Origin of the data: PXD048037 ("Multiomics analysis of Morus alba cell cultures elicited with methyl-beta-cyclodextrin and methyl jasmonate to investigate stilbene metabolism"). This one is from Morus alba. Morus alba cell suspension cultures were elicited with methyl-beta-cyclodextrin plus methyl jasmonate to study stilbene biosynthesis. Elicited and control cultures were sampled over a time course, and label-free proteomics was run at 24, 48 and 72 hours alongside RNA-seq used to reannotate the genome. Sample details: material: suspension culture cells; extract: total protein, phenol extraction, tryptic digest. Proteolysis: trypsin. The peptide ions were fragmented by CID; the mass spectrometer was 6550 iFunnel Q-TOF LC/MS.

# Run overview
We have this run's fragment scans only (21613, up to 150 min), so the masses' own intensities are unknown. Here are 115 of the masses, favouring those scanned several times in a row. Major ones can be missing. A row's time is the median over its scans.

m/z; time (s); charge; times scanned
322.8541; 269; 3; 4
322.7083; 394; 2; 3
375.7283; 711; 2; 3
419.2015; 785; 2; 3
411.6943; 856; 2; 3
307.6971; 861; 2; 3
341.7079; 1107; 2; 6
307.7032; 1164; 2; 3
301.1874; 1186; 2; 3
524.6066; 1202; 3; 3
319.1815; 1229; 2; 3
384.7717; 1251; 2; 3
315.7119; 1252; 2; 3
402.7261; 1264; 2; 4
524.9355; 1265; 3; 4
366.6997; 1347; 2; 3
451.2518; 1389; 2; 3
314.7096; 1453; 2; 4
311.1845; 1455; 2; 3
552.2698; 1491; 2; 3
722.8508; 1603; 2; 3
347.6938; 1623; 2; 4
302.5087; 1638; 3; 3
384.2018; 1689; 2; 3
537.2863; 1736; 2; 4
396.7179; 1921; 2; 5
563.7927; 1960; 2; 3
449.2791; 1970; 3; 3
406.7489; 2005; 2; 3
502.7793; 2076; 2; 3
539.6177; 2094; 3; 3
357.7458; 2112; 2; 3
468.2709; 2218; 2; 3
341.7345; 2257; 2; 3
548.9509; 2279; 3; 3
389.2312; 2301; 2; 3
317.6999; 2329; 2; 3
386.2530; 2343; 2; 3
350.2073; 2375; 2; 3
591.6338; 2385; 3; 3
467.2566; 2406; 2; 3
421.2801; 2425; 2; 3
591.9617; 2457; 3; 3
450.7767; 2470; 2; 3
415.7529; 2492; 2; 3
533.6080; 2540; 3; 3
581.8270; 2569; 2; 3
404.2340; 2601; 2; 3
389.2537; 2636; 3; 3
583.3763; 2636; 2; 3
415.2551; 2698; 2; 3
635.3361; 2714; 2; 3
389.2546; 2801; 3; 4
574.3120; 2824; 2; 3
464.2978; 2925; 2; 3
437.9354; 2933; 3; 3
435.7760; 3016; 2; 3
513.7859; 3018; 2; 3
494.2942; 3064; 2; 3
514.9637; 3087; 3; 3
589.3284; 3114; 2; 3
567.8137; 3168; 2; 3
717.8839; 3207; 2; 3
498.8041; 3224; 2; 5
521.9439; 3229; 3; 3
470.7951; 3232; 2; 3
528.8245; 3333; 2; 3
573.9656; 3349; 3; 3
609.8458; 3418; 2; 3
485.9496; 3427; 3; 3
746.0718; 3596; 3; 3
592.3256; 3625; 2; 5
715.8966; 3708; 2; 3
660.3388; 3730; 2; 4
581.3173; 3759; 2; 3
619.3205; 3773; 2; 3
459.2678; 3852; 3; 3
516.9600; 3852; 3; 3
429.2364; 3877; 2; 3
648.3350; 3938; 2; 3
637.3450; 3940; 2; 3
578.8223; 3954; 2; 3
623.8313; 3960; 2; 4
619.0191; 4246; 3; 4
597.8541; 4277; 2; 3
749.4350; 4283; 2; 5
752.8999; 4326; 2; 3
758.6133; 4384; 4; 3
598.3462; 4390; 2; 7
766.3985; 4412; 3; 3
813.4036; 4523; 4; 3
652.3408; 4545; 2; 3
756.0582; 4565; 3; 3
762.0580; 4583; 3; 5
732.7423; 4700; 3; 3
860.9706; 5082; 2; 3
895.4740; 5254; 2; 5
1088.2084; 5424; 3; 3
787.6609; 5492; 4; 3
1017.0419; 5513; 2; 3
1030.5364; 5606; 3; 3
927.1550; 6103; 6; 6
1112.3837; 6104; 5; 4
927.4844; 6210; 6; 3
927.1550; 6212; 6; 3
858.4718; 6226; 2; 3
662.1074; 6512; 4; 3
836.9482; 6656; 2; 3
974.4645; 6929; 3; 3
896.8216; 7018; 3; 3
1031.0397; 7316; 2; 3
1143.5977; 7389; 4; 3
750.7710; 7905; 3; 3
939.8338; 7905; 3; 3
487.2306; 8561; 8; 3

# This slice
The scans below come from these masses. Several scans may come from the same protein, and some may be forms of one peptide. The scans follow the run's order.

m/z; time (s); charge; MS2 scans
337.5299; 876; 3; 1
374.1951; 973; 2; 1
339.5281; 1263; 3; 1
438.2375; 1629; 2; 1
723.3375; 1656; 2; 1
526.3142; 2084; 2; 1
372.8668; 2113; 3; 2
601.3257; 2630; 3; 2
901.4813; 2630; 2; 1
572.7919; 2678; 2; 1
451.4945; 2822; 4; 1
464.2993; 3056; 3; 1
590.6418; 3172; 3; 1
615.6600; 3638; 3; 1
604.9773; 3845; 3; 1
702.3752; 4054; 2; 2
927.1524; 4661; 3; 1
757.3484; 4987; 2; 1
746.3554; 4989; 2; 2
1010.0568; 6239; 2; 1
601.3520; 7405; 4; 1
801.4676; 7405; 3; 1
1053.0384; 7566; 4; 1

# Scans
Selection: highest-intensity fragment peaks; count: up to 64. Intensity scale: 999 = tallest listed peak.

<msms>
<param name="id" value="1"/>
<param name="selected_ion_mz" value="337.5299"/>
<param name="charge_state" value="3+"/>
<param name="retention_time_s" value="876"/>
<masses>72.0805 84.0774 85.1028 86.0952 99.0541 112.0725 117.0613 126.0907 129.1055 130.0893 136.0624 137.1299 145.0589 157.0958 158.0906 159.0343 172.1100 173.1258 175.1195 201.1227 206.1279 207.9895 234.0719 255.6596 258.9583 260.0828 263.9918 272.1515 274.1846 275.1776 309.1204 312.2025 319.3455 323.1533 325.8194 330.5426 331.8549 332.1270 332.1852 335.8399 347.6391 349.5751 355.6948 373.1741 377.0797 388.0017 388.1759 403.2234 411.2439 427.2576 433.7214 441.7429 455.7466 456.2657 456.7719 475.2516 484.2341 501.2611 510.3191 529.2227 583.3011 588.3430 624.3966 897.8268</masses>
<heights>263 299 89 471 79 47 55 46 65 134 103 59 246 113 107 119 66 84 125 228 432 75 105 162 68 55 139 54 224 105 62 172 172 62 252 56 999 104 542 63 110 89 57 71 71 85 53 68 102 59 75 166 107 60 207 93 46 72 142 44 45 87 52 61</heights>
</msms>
Fragment annotation: 175.1195 y1; 274.1846 y2; 411.2439 y3; 206.1279 y3++; 510.3191 y4; 255.6596 y4++; 312.2025 y5++; 441.7429 y8++; 388.1759 b4; 501.2611 b5; 158.0906 y1-NH3; 484.2341 b5-NH3; 583.3011 b6-NH3; 331.8549 prec-NH3+++; 145.0589 internal GS; 72.0805 imm. V; 86.0952 imm. L/I
Matches:
1. KGSDLVHVR - 99%

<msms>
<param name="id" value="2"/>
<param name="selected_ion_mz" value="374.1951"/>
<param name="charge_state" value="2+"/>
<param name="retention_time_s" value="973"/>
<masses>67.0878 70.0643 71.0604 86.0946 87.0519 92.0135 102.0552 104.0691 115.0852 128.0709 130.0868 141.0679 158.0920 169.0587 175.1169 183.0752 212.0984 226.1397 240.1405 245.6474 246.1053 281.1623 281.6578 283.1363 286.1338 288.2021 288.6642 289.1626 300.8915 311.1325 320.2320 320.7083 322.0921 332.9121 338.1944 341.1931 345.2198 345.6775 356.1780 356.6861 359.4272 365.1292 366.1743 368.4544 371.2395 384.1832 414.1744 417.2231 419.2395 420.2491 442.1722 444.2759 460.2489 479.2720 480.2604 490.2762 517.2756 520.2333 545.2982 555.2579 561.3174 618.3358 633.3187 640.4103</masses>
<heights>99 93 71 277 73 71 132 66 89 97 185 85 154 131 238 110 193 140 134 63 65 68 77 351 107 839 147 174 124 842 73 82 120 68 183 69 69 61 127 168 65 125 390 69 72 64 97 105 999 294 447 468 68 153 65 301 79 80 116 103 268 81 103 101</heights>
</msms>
Fragment annotation: 175.1169 y1; 288.2021 y2; 419.2395 y3; 490.2762 y4; 245.6474 y4++; 561.3174 y5; 281.1623 y5++; 618.3358 y6; 158.0920 y1-NH3; 169.0587 b2-H2O; 311.1325 b4-H2O; 442.1722 b5-H2O; 555.2579 b6-H2O; 102.0552 a1; 86.0946 imm. L/I
Matches:
1. EGAAMIR - 98%

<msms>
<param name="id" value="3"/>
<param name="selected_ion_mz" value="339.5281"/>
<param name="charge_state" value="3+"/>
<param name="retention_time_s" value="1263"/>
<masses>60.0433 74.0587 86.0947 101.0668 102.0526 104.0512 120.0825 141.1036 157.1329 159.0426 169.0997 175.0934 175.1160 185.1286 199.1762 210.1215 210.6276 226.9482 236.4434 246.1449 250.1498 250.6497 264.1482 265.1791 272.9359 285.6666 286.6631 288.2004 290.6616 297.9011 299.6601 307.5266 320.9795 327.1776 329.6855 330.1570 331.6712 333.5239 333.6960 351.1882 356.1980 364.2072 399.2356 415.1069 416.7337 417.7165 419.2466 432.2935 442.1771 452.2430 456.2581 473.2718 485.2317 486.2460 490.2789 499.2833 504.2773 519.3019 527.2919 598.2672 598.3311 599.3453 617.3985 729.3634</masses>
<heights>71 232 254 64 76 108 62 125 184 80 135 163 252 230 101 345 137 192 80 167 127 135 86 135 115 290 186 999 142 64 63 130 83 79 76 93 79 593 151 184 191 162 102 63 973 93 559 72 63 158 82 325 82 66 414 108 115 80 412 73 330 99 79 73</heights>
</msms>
Relative to scan 2, this peptide measures about 269.19 Da heavier. Shared peaks include that scan's y1, y2, y3 and y4.
Fragment annotation: 175.1160 y1; 288.2004 y2; 419.2466 y3; 210.1215 y3++; 490.2789 y4; 452.2430 y8++; 399.2356 b3; 456.2581 b4; 527.2919 b5; 264.1482 b5++; 598.3311 b6; 729.3634 b7; 290.6616 b6-H2O++; 333.5239 prec-H2O+++; 86.0947 imm. L/I; 104.0512 imm. M
Matches:
1. IREGAAMIR - 99%

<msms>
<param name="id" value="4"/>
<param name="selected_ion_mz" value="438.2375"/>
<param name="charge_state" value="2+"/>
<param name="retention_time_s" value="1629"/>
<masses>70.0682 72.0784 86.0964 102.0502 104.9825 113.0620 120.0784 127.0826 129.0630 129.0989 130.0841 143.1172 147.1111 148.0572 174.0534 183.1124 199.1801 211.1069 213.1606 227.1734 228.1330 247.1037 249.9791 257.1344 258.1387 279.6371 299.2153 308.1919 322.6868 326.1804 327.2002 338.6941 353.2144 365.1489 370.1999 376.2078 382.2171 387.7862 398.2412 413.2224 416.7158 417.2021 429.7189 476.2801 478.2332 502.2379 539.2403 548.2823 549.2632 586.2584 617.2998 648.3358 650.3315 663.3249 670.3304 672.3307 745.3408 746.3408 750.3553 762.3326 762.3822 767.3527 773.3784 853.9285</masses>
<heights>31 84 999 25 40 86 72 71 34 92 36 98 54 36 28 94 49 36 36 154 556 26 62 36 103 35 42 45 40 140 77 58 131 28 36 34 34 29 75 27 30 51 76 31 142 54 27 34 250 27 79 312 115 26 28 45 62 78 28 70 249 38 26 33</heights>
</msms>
Fragment annotation: 147.1111 y1; 478.2332 y4; 549.2632 y5; 648.3358 y6; 762.3822 y7; 228.1330 b2; 327.2002 b3; 398.2412 b4; 130.0841 y1-NH3; 745.3408 y7-NH3; 211.1069 b2-NH3; 429.7189 prec-NH3++; 72.0784 imm. V; 86.0964 imm. L/I
Matches:
1. INVAMAEK - 99%

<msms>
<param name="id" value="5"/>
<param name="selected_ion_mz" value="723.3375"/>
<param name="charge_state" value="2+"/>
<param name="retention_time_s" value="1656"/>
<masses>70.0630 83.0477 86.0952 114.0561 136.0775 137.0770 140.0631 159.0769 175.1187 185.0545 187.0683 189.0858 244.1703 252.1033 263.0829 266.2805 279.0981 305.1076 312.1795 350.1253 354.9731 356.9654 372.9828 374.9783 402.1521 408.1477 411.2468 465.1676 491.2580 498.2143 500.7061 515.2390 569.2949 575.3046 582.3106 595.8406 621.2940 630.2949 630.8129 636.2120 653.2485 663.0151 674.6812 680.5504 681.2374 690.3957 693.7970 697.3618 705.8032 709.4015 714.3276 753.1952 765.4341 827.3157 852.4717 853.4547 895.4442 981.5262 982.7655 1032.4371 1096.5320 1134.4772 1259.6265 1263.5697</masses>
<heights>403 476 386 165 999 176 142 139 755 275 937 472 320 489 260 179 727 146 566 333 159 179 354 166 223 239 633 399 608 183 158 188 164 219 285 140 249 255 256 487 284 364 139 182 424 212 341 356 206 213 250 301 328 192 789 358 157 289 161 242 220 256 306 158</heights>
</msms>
Fragment annotation: 175.1187 y1; 312.1795 y2; 411.2468 y3; 765.4341 y7; 852.4717 y8; 981.5262 y9; 491.2580 y9++; 1096.5320 y10; 1259.6265 y11; 630.2949 y11++; 187.0683 b2; 465.1676 b4; 681.2374 b6; 1134.4772 b11; 690.3957 y6-H2O; 621.2940 y11-H2O++; 159.0769 a2; 714.3276 prec-H2O++; 279.0981 internal YD; 70.0630 imm. P; 86.0952 imm. L/I; 136.0775 imm. Y
Matches:
1. GEYDESGPSIVHR - 99%

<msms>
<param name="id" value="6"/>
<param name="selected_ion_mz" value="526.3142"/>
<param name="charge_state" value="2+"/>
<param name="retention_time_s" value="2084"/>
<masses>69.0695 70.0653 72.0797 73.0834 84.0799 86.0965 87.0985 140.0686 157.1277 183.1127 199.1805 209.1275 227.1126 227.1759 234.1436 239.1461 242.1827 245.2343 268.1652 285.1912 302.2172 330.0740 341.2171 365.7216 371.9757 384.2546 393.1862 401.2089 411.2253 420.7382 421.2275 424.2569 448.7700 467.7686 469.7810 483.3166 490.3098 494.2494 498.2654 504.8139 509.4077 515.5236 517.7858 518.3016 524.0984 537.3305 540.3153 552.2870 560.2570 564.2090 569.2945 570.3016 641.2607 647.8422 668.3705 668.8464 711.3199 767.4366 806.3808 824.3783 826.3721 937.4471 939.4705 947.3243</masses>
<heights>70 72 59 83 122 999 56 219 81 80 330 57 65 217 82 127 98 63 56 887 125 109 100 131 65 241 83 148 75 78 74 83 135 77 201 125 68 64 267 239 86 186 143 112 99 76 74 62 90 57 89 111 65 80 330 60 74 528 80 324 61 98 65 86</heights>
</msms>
Fragment annotation: 401.2089 y3; 498.2654 y4; 569.2945 y5; 668.3705 y6; 767.4366 y7; 469.7810 y8++; 285.1912 b2; 384.2546 b3; 552.2870 y5-NH3; 268.1652 b2-NH3; 537.3305 b5-NH3; 70.0653 imm. P; 72.0797 imm. V; 86.0965 imm. L/I; 87.0985 imm. L/I iso1
Matches:
1. IK(+43.01)VVAPPER - 85%
2. (+43.01)-IKVVAPPER - 5%

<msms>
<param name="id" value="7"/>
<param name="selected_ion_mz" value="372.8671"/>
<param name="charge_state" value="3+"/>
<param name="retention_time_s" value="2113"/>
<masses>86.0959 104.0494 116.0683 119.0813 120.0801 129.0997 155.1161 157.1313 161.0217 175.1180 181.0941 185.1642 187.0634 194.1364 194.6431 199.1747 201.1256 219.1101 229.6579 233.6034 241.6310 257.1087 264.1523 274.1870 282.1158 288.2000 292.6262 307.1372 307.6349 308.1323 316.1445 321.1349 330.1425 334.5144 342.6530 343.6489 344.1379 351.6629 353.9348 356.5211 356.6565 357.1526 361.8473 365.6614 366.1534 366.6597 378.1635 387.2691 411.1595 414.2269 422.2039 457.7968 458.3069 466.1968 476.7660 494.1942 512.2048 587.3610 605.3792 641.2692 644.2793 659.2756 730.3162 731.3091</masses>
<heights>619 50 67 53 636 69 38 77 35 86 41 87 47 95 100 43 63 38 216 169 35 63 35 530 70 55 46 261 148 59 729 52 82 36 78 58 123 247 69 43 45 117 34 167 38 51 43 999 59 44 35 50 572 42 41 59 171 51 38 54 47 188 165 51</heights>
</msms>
Fragment annotation: 175.1180 y1; 274.1870 y2; 387.2691 y3; 194.1364 y3++; 458.3069 y4; 229.6579 y4++; 605.3792 y5; 282.1158 b3; 411.1595 b4; 512.2048 b5; 659.2756 b6; 330.1425 b6++; 730.3162 b7; 365.6614 b7++; 422.2039 b8++; 494.1942 b5-H2O; 641.2692 b6-H2O; 321.1349 b6-H2O++; 356.6565 b7-H2O++; 219.1101 internal FA; 378.1635 internal ETF; 86.0959 imm. L/I; 120.0801 imm. F
Matches:
1. SGHETFALVR - 99%

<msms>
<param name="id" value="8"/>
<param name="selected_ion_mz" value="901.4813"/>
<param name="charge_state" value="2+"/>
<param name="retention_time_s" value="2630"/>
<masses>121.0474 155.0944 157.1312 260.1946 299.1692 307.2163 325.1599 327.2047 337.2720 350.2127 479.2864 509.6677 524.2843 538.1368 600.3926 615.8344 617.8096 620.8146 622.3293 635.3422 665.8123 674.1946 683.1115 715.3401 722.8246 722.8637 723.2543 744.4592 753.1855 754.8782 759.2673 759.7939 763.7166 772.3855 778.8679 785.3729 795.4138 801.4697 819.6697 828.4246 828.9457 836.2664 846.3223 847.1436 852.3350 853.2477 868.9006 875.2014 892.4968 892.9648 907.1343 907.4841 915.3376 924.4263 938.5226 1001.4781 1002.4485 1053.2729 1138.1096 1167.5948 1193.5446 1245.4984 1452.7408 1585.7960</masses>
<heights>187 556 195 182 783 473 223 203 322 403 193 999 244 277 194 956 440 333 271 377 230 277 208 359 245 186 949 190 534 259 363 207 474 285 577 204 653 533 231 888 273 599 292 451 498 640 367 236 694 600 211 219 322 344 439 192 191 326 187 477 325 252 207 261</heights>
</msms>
Fragment annotation: 260.1946 y2; 744.4592 y7; 801.4697 y8; 938.5226 y9; 1167.5948 y11; 1452.7408 y14; 795.4138 y15++; 350.2127 b3; 635.3422 b6; 1001.4781 b9; 828.4246 b16++; 620.8146 b12-H2O++; 892.9648 prec-NH3++; 299.1692 internal NAI
Matches:
1. LVHGDLNDHGSLVNAIK - 90%

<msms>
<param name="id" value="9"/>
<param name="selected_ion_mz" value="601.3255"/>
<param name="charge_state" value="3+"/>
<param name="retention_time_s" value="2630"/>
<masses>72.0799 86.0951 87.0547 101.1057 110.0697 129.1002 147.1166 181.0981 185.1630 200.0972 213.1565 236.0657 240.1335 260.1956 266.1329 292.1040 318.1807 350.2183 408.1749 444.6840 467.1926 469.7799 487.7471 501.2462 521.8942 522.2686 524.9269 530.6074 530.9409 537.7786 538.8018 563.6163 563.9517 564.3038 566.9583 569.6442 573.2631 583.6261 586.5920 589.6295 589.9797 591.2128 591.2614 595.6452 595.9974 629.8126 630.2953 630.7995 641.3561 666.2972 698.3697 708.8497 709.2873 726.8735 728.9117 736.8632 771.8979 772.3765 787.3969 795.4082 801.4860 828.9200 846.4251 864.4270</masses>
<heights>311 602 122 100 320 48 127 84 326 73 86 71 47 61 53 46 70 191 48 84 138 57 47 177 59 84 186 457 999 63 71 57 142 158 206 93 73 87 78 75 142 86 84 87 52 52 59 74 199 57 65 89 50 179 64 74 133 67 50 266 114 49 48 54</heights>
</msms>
Same neutral mass as scan 8, at another charge and at about the same time. The peaks in common include scan 8's b3, y2, y8 and y15++.
Fragment annotation: 260.1956 y2; 801.4860 y8; 469.7799 y9++; 698.3697 y13++; 726.8735 y14++; 795.4082 y15++; 530.6074 y15+++; 213.1565 b2; 350.2183 b3; 522.2686 b5; 318.1807 b6++; 864.4270 b8; 501.2462 b9++; 573.2631 b11++; 629.8126 b12++; 771.8979 b15++; 846.4251 b8-H2O; 185.1630 a2; 595.6452 prec-NH3+++; 72.0799 imm. V; 86.0951 imm. L/I; 87.0547 imm. N; 110.0697 imm. H
Matches:
1. LVHGDLNDHGSLVNAIK - 99%

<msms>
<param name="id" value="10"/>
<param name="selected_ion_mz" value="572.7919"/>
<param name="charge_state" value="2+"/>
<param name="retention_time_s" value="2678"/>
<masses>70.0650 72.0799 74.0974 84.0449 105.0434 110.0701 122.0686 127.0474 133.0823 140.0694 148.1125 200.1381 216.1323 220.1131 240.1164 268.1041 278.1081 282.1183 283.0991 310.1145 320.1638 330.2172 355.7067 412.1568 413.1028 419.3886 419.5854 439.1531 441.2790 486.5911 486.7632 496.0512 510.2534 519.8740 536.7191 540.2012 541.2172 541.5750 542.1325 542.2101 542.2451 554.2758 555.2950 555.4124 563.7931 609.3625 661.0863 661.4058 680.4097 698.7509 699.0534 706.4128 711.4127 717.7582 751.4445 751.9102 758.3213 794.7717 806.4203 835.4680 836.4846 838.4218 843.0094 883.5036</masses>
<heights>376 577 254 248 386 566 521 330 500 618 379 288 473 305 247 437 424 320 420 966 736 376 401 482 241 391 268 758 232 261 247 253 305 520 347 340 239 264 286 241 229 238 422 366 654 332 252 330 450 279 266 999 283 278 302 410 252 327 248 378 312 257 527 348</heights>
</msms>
Compared with scan 7, the neutral mass is about 27.99 Da heavier. Shifted by that mass: scan 7's b3 to 310.1145, b4 to 439.1531, b5 to 540.2012, b7 to 758.3213.
Fragment annotation: 706.4128 y6; 835.4680 y7; 486.7632 y8++; 310.1145 b3; 439.1531 b4; 540.2012 b5; 758.3213 b7; 441.2790 y4-NH3; 282.1183 a3; 563.7931 prec-H2O++; 72.0799 imm. V; 84.0449 imm. E-H2O; 110.0701 imm. H
Matches:
1. (+27.99)-SGHETFALVR - 70%
2. S(+27.99)GHETFALVR - 20%

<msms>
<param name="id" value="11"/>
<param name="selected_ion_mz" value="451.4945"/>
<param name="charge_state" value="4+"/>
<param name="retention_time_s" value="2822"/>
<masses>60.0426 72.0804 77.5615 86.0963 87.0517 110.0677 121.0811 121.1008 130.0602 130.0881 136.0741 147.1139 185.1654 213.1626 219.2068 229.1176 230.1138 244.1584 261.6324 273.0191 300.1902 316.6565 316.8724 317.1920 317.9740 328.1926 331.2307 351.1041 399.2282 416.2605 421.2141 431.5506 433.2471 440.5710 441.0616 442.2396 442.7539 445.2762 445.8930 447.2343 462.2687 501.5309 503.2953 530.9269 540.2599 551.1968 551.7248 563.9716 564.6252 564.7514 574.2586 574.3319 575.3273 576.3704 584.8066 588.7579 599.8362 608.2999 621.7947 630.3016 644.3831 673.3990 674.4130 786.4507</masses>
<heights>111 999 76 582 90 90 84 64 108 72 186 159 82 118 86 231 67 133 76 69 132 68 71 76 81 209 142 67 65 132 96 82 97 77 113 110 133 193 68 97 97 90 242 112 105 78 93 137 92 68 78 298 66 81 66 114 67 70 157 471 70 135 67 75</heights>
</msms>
Fragment annotation: no assignments
Matches: unknown

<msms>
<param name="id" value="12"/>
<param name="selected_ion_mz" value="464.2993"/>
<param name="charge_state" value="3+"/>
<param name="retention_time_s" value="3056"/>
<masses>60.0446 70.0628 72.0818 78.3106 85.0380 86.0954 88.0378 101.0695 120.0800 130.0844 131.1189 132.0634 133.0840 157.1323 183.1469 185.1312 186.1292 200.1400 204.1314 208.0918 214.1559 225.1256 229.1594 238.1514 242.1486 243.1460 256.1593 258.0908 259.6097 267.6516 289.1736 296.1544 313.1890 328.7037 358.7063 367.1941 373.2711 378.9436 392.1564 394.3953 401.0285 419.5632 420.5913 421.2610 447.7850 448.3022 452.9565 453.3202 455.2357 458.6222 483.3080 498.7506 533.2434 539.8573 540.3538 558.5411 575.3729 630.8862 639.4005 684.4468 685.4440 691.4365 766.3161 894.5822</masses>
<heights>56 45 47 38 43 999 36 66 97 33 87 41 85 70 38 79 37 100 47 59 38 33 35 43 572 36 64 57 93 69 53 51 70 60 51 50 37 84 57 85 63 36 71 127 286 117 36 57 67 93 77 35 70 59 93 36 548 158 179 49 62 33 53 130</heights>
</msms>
Fragment annotation: 204.1314 y2; 684.4468 y7; 894.5822 y9; 447.7850 y9++; 483.3080 y10++; 539.8573 y11++; 575.3729 y12++; 639.4005 y13++; 242.1486 b2; 313.1890 b3; 130.0844 y1-NH3; 630.8862 y13-NH3++; 225.1256 b2-NH3; 214.1559 a2; 458.6222 prec-NH3+++; 200.1400 internal AK; 70.0628 imm. P; 86.0954 imm. L/I; 101.0695 imm. Q
Matches:
1. IQALAPIAKPLAGK - 99%

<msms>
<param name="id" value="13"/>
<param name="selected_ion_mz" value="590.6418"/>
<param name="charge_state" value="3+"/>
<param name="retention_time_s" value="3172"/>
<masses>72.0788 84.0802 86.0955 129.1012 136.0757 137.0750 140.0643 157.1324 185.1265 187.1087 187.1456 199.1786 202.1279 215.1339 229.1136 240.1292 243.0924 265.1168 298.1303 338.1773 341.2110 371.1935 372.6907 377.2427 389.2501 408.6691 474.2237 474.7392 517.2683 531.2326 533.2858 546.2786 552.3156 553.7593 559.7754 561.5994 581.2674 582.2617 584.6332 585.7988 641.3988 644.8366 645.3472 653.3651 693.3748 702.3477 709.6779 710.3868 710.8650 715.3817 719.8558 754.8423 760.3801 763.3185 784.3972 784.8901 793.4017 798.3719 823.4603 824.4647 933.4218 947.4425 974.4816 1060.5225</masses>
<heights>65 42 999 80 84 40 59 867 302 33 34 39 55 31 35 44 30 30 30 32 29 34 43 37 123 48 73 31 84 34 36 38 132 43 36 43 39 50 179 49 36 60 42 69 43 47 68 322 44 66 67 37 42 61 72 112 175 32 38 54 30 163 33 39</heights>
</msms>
Fragment annotation: 389.2501 y3; 552.3156 y4; 653.3651 y5; 710.3868 y6; 823.4603 y7; 719.8558 y12++; 793.4017 y13++; 185.1265 b2; 947.4425 b8; 474.2237 b8++; 1060.5225 b9; 710.8650 y12-H2O++; 784.3972 y13-H2O++; 784.8901 y13-NH3++; 157.1324 a2; 584.6332 prec-H2O+++; 265.1168 internal TY; 84.0802 imm. K-NH3; 86.0955 imm. L/I; 136.0757 imm. Y
Matches:
1. AIFNKEEDIGTYTIR - 99%

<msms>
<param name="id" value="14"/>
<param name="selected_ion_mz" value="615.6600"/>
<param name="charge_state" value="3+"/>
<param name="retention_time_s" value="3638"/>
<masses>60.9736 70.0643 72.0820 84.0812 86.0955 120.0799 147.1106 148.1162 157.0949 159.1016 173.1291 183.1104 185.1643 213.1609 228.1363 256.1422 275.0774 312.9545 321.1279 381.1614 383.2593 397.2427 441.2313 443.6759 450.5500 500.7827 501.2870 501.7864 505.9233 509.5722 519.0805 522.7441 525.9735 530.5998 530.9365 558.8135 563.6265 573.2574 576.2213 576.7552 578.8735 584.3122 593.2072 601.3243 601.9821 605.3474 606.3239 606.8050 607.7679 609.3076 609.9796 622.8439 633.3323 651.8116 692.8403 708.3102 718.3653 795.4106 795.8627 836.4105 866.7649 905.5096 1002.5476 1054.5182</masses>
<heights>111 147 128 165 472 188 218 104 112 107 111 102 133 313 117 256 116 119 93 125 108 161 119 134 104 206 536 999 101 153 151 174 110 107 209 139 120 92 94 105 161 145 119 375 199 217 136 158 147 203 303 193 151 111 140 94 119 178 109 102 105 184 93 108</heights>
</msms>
Fragment annotation: no assignments
Matches: unassigned

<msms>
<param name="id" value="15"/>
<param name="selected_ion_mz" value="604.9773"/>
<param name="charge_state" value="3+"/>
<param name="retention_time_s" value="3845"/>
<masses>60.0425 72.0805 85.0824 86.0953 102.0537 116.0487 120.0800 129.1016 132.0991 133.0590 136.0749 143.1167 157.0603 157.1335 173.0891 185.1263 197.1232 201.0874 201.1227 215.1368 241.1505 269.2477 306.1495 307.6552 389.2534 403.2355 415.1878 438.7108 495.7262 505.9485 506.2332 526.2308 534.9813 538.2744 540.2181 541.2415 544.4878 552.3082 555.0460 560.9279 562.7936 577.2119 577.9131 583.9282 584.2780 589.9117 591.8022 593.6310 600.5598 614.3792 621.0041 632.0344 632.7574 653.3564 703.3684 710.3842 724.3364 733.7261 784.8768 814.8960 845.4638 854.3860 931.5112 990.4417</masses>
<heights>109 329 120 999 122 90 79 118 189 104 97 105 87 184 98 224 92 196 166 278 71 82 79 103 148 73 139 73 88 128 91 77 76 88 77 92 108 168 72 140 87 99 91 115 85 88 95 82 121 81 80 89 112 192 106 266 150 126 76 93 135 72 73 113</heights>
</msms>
Fragment annotation: no assignments
Matches: unassigned

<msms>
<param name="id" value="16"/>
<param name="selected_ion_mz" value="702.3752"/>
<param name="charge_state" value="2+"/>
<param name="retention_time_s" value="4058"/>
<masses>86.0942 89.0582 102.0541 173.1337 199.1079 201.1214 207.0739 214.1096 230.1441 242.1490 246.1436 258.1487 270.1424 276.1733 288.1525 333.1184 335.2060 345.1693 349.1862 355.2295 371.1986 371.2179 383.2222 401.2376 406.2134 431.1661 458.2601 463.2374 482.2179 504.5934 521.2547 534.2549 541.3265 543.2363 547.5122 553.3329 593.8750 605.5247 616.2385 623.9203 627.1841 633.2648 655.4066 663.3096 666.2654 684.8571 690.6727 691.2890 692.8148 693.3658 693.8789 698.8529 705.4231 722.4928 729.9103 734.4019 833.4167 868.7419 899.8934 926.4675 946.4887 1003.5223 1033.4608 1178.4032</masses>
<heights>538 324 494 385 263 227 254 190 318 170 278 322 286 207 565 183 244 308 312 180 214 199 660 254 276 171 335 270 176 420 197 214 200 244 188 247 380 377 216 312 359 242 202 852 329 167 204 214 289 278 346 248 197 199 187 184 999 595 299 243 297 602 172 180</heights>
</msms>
Fragment annotation: 349.1862 y3; 463.2374 y4; 663.3096 y6; 833.4167 y8; 946.4887 y9; 1003.5223 y10; 201.1214 b2; 288.1525 b3; 401.2376 b4; 458.2601 b5; 270.1424 b3-H2O; 383.2222 b4-H2O; 553.3329 b6-H2O; 693.3658 prec-H2O++; 693.8789 prec-NH3++; 86.0942 imm. L/I; 102.0541 imm. E
Matches:
1. SLSLGLGLEANAMK - 90%

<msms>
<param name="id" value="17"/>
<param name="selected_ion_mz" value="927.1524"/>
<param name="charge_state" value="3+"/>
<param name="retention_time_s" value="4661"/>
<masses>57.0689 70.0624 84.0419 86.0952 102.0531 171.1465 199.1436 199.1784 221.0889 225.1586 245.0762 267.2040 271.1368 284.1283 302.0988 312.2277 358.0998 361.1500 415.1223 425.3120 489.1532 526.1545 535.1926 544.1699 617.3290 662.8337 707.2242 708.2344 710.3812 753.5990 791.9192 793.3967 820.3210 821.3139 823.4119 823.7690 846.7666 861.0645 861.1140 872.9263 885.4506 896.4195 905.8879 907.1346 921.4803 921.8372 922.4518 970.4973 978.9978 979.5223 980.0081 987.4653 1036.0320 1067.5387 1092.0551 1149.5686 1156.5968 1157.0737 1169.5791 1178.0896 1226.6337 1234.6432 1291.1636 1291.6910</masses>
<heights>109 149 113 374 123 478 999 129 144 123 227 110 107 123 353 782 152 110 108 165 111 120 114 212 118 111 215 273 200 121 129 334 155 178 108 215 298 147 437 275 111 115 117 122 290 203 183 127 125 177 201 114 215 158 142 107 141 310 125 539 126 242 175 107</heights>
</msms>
Against scan 13, this peptide measures about 1009.53 Da heavier. Recurring here: that scan's y6 and y13++. Moved by the same mass, divided by the ion's charge: scan 13's b8++ to 978.9978 (b18++ here).
Fragment annotation: 710.3812 y6; 1067.5387 y9; 662.8337 y11++; 793.3967 y13++; 885.4506 y15++; 1092.0551 y19++; 1149.5686 y20++; 1178.0896 y21++; 1234.6432 y22++; 823.4119 y22+++; 1291.1636 y23++; 861.1140 y23+++; 199.1436 b2; 312.2277 b3; 425.3120 b4; 921.4803 b17++; 978.9978 b18++; 1169.5791 y21-NH3++; 970.4973 b18-NH3++; 171.1465 a2; 245.0762 internal ED; 86.0952 imm. L/I; 102.0531 imm. E
Matches:
1. VVILGDGNAK(+43.01)AIFNKEEDIGTYTIR - 55%

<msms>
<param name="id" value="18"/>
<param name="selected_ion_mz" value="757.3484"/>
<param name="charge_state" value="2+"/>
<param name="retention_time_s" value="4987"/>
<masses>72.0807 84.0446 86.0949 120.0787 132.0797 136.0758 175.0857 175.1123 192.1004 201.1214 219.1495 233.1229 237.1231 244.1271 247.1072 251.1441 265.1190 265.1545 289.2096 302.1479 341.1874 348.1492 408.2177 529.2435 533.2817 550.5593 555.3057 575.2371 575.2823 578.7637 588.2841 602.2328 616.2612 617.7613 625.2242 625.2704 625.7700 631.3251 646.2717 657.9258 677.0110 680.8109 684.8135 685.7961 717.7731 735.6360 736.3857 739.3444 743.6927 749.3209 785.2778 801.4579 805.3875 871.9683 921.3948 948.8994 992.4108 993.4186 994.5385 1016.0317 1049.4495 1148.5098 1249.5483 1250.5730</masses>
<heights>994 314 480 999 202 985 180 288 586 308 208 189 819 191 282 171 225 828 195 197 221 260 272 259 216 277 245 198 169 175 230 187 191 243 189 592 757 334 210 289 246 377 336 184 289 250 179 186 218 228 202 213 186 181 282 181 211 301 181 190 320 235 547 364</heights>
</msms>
Fragment annotation: 265.1545 y2; 1049.4495 y8; 1148.5098 y9; 265.1190 b2; 602.2328 b5; 1249.5483 b10; 247.1072 b2-H2O; 348.1492 b3-H2O; 237.1231 a2; 72.0807 imm. V; 84.0446 imm. E-H2O; 86.0949 imm. L/I; 120.0787 imm. F; 136.0758 imm. Y
Matches:
1. YTTVDEYLNQFV + a sodium ion in place of a proton (+21.982 Da) (site open) - 40%

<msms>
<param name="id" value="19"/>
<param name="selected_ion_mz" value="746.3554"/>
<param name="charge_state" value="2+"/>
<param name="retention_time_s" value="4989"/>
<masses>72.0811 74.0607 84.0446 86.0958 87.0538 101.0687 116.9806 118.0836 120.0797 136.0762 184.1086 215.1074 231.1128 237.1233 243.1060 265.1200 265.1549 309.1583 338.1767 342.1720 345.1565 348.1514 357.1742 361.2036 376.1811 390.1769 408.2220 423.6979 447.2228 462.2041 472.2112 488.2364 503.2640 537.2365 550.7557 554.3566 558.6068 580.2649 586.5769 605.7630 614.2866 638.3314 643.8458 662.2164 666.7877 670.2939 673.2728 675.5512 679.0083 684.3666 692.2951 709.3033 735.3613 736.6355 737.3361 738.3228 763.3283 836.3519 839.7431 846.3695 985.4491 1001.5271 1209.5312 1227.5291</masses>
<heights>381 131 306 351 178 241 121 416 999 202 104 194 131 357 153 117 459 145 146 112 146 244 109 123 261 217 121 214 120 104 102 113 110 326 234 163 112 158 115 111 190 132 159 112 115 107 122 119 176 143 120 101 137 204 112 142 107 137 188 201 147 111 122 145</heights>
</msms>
Fragment annotation: 265.1549 y2; 265.1200 b2; 580.2649 b5; 709.3033 b6; 985.4491 b8; 1227.5291 b10; 376.1811 y3-NH3; 348.1514 b3-H2O; 447.2228 b4-H2O; 1209.5312 b10-H2O; 237.1233 a2; 338.1767 a3; 737.3361 prec-H2O++; 390.1769 internal NQF; 503.2640 internal LNQF; 72.0811 imm. V; 74.0607 imm. T; 84.0446 imm. E-H2O; 86.0958 imm. L/I; 87.0538 imm. N; 120.0797 imm. F; 136.0762 imm. Y
Matches:
1. YTTVDEYLNQFV - 90%

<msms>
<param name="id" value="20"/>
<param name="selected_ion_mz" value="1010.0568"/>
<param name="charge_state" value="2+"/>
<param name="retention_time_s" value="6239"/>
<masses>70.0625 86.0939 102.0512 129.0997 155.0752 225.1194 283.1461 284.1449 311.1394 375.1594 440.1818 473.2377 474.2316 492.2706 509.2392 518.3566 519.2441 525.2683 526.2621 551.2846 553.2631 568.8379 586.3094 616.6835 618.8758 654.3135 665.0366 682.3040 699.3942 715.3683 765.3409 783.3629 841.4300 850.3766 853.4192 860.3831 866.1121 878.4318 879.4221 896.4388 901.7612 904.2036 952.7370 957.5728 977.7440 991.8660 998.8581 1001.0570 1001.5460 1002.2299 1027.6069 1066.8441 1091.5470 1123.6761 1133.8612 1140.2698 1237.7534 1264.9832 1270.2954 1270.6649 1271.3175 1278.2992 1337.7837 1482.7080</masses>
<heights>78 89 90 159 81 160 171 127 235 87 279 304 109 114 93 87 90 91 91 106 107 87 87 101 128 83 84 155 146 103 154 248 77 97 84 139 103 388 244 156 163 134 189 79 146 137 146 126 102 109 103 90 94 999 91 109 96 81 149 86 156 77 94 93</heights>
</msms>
Fragment annotation: no assignments
Matches: not identified

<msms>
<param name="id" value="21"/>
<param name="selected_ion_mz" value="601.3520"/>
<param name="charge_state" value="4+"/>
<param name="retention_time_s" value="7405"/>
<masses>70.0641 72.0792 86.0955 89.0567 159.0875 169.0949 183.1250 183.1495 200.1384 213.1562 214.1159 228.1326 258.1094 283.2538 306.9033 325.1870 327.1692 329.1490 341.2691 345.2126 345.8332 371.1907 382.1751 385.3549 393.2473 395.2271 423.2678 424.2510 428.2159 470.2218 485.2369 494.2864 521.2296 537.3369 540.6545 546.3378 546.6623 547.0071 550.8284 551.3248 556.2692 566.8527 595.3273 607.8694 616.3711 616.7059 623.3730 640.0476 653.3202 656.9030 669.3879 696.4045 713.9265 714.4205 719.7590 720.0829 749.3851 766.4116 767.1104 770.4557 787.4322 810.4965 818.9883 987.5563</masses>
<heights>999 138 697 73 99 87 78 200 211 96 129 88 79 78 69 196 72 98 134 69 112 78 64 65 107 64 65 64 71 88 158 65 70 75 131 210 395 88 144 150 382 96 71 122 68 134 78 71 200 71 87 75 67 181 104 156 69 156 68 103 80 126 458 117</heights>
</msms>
Fragment annotation: 393.2473 y3; 787.4322 y7; 987.5563 y9; 494.2864 y9++; 550.8284 y10++; 656.9030 y12++; 713.9265 y13++; 770.4557 y14++; 818.9883 y15++; 546.3378 y15+++; 616.3711 y17+++; 640.0476 y18+++; 228.1326 b2; 485.2369 b4; 556.2692 b5; 653.3202 b6; 766.4116 b7; 749.3851 b7-NH3; 200.1384 a2; 169.0949 internal AP; 214.1159 internal NV; 258.1094 internal QE; 325.1870 internal PLN; 371.1907 internal IQE; 424.2510 internal PLNV; 537.3369 internal PLNVI; 70.0641 imm. P; 72.0792 imm. V; 86.0955 imm. L/I; 551.3248 y10++ iso1; 616.7059 y17+++ iso1
Matches:
1. NIQEAPLPLNVILSISHAVFVK - 99%

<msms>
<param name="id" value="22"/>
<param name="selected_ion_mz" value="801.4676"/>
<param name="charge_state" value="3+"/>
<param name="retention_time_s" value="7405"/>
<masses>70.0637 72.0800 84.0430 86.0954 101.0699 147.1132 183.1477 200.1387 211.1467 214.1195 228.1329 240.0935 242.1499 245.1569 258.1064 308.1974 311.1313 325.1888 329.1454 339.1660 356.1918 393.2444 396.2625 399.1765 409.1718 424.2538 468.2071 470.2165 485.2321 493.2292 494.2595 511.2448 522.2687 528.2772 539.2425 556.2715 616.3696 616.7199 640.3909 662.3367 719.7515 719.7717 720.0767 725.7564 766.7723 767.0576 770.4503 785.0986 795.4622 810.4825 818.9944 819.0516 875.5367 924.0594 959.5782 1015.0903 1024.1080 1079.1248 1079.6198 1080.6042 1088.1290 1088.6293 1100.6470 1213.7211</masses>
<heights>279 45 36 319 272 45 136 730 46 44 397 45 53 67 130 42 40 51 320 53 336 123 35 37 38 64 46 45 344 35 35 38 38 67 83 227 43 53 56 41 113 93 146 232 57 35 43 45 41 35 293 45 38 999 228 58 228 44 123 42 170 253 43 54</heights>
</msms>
Same neutral mass as scan 21, at another charge and at about the same time. The peaks in common include scan 21's b2, b4, b5, y3 and y15++.
Fragment annotation: 147.1132 y1; 393.2444 y3; 1100.6470 y10; 1213.7211 y11; 818.9944 y15++; 875.5367 y16++; 924.0594 y17++; 959.5782 y18++; 1024.1080 y19++; 1088.1290 y20++; 725.7564 y20+++; 228.1329 b2; 356.1918 b3; 485.2321 b4; 556.2715 b5; 1079.1248 b20++; 810.4825 y15-NH3++; 1015.0903 y19-H2O++; 1079.6198 y20-NH3++; 339.1660 b3-NH3; 468.2071 b4-NH3; 539.2425 b5-NH3; 200.1387 a2; 528.2772 a5; 795.4622 prec-H2O+++; 214.1195 internal NV; 242.1499 internal IQ; 258.1064 internal QE; 308.1974 internal PLP; 325.1888 internal PLN; 329.1454 internal QEA; 424.2538 internal PLNV; 70.0637 imm. P; 72.0800 imm. V; 84.0430 imm. E-H2O; 86.0954 imm. L/I; 101.0699 imm. Q; 1088.6293 y20++ iso1
Matches:
1. NIQEAPLPLNVILSISHAVFVK - 99%

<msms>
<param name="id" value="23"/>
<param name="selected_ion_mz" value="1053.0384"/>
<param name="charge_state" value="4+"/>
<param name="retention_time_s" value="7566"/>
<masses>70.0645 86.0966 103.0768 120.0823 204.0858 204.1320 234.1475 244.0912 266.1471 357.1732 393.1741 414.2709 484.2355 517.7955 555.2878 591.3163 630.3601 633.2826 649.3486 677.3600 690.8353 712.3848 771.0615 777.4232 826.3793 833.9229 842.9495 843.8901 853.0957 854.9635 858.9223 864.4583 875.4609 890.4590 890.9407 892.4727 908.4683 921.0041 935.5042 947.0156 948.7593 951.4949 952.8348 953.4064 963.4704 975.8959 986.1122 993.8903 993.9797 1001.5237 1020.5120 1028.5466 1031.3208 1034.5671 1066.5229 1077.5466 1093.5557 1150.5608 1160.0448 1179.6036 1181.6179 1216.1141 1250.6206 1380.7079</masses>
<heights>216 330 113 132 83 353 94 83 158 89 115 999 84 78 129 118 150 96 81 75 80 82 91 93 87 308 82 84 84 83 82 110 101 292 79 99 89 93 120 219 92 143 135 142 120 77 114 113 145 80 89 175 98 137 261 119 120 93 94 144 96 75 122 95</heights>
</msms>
Fragment annotation: 204.1320 y2; 414.2709 y4; 630.3601 y6; 777.4232 y7; 864.4583 y8; 951.4949 y9; 1066.5229 y10; 1179.6036 y11; 1250.6206 y12; 935.5042 b9; 1034.5671 b10; 1181.6179 b11; 591.3163 b11++; 712.3848 b13++; 833.9229 b15++; 890.4590 b16++; 947.0156 b17++; 1028.5466 b18++; 858.9223 y17-NH3++; 1150.5608 y22-NH3++; 244.0912 internal EN; 357.1732 internal LEN; 484.2355 internal PVSAE; 70.0645 imm. P; 86.0966 imm. L/I; 120.0823 imm. F
Matches:
1. AAIRDPDPVVFLENELLYGESFPVSAEALDSSFCLPIGK - 90%

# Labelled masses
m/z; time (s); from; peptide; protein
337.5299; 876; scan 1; KGSDLVHVR; Pyruvate kinase (W9RLI9)
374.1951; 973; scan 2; EGAAMIR; pyridoxal 5'-phosphate synthase (glutamine hydrolyzing) (W9RXB1)
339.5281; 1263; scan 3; IREGAAMIR; pyridoxal 5'-phosphate synthase (glutamine hydrolyzing) (W9RXB1)
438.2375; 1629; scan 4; INVAMAEK; RNA-binding protein EWS (W9SEA1)
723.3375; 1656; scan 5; GEYDESGPSIVHR; Actin-7 (W9REV6)
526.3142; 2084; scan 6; IK(+43.01)VVAPPER (site uncertain); Actin-7 (W9REV6)
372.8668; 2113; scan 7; SGHETFALVR; NmrA-like domain-containing protein (W9QRT5)
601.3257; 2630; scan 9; LVHGDLNDHGSLVNAIK; NmrA-like domain-containing protein (W9QRT5)
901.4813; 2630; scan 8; LVHGDLNDHGSLVNAIK; NmrA-like domain-containing protein (W9QRT5)
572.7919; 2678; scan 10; (+27.99)-SGHETFALVR (site uncertain); NmrA-like domain-containing protein (W9QRT5)
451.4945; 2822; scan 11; unlabelled; -
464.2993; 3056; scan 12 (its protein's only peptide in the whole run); IQALAPIAKPLAGK; H/ACA ribonucleoprotein complex subunit 2 (W9R918) (rests on one peptide)
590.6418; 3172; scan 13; AIFNKEEDIGTYTIR; NmrA-like domain-containing protein (W9QRT5)
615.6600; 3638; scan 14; unlabelled; -
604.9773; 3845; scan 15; unlabelled; -
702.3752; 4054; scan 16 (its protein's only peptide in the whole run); SLSLGLGLEANAMK; Flavonol synthase/flavanone 3-hydroxylase (W9QR37) (rests on one peptide)
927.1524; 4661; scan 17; VVILGDGNAK(+43.01)AIFNKEEDIGTYTIR (uncertain); NmrA-like domain-containing protein (W9QRT5), if the peptide is right
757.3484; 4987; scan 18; YTTVDEYLNQFV plus a sodium ion in place of a proton (+21.982 Da), site not determined (only a guess); NmrA-like domain-containing protein (W9QRT5), if the peptide is right
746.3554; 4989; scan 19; YTTVDEYLNQFV; NmrA-like domain-containing protein (W9QRT5)
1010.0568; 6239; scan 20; unlabelled; -
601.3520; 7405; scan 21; NIQEAPLPLNVILSISHAVFVK; NmrA-like domain-containing protein (W9QRT5)
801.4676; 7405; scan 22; NIQEAPLPLNVILSISHAVFVK; NmrA-like domain-containing protein (W9QRT5)
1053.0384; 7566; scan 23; AAIRDPDPVVFLENELLYGESFPVSAEALDSSFCLPIGK; Pyruvate dehydrogenase E1 component subunit beta (W9QLC8)

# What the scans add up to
- Scans 2 and 3: 2 peptides of pyridoxal 5'-phosphate synthase (glutamine hydrolyzing) (L484_022003, W9RXB1, Morus notabilis). These scans cover residues 156-164 of its 310 residues.
- Scans 5 and 6: 2 peptides of Actin-7 (L484_007901, W9REV6, Morus notabilis). These scans cover residues 329-337 and 362-374 of its 377 residues.
- Scans 7, 8, 9, 10, 13, 19, 21 and 22: 5 peptides of NmrA-like domain-containing protein (L484_018564, W9QRT5, Morus notabilis). These scans cover residues 129-138, 161-177, 288-302, 353-374 and 399-410 of its 410 residues. Scans 17 and 18 may belong here too.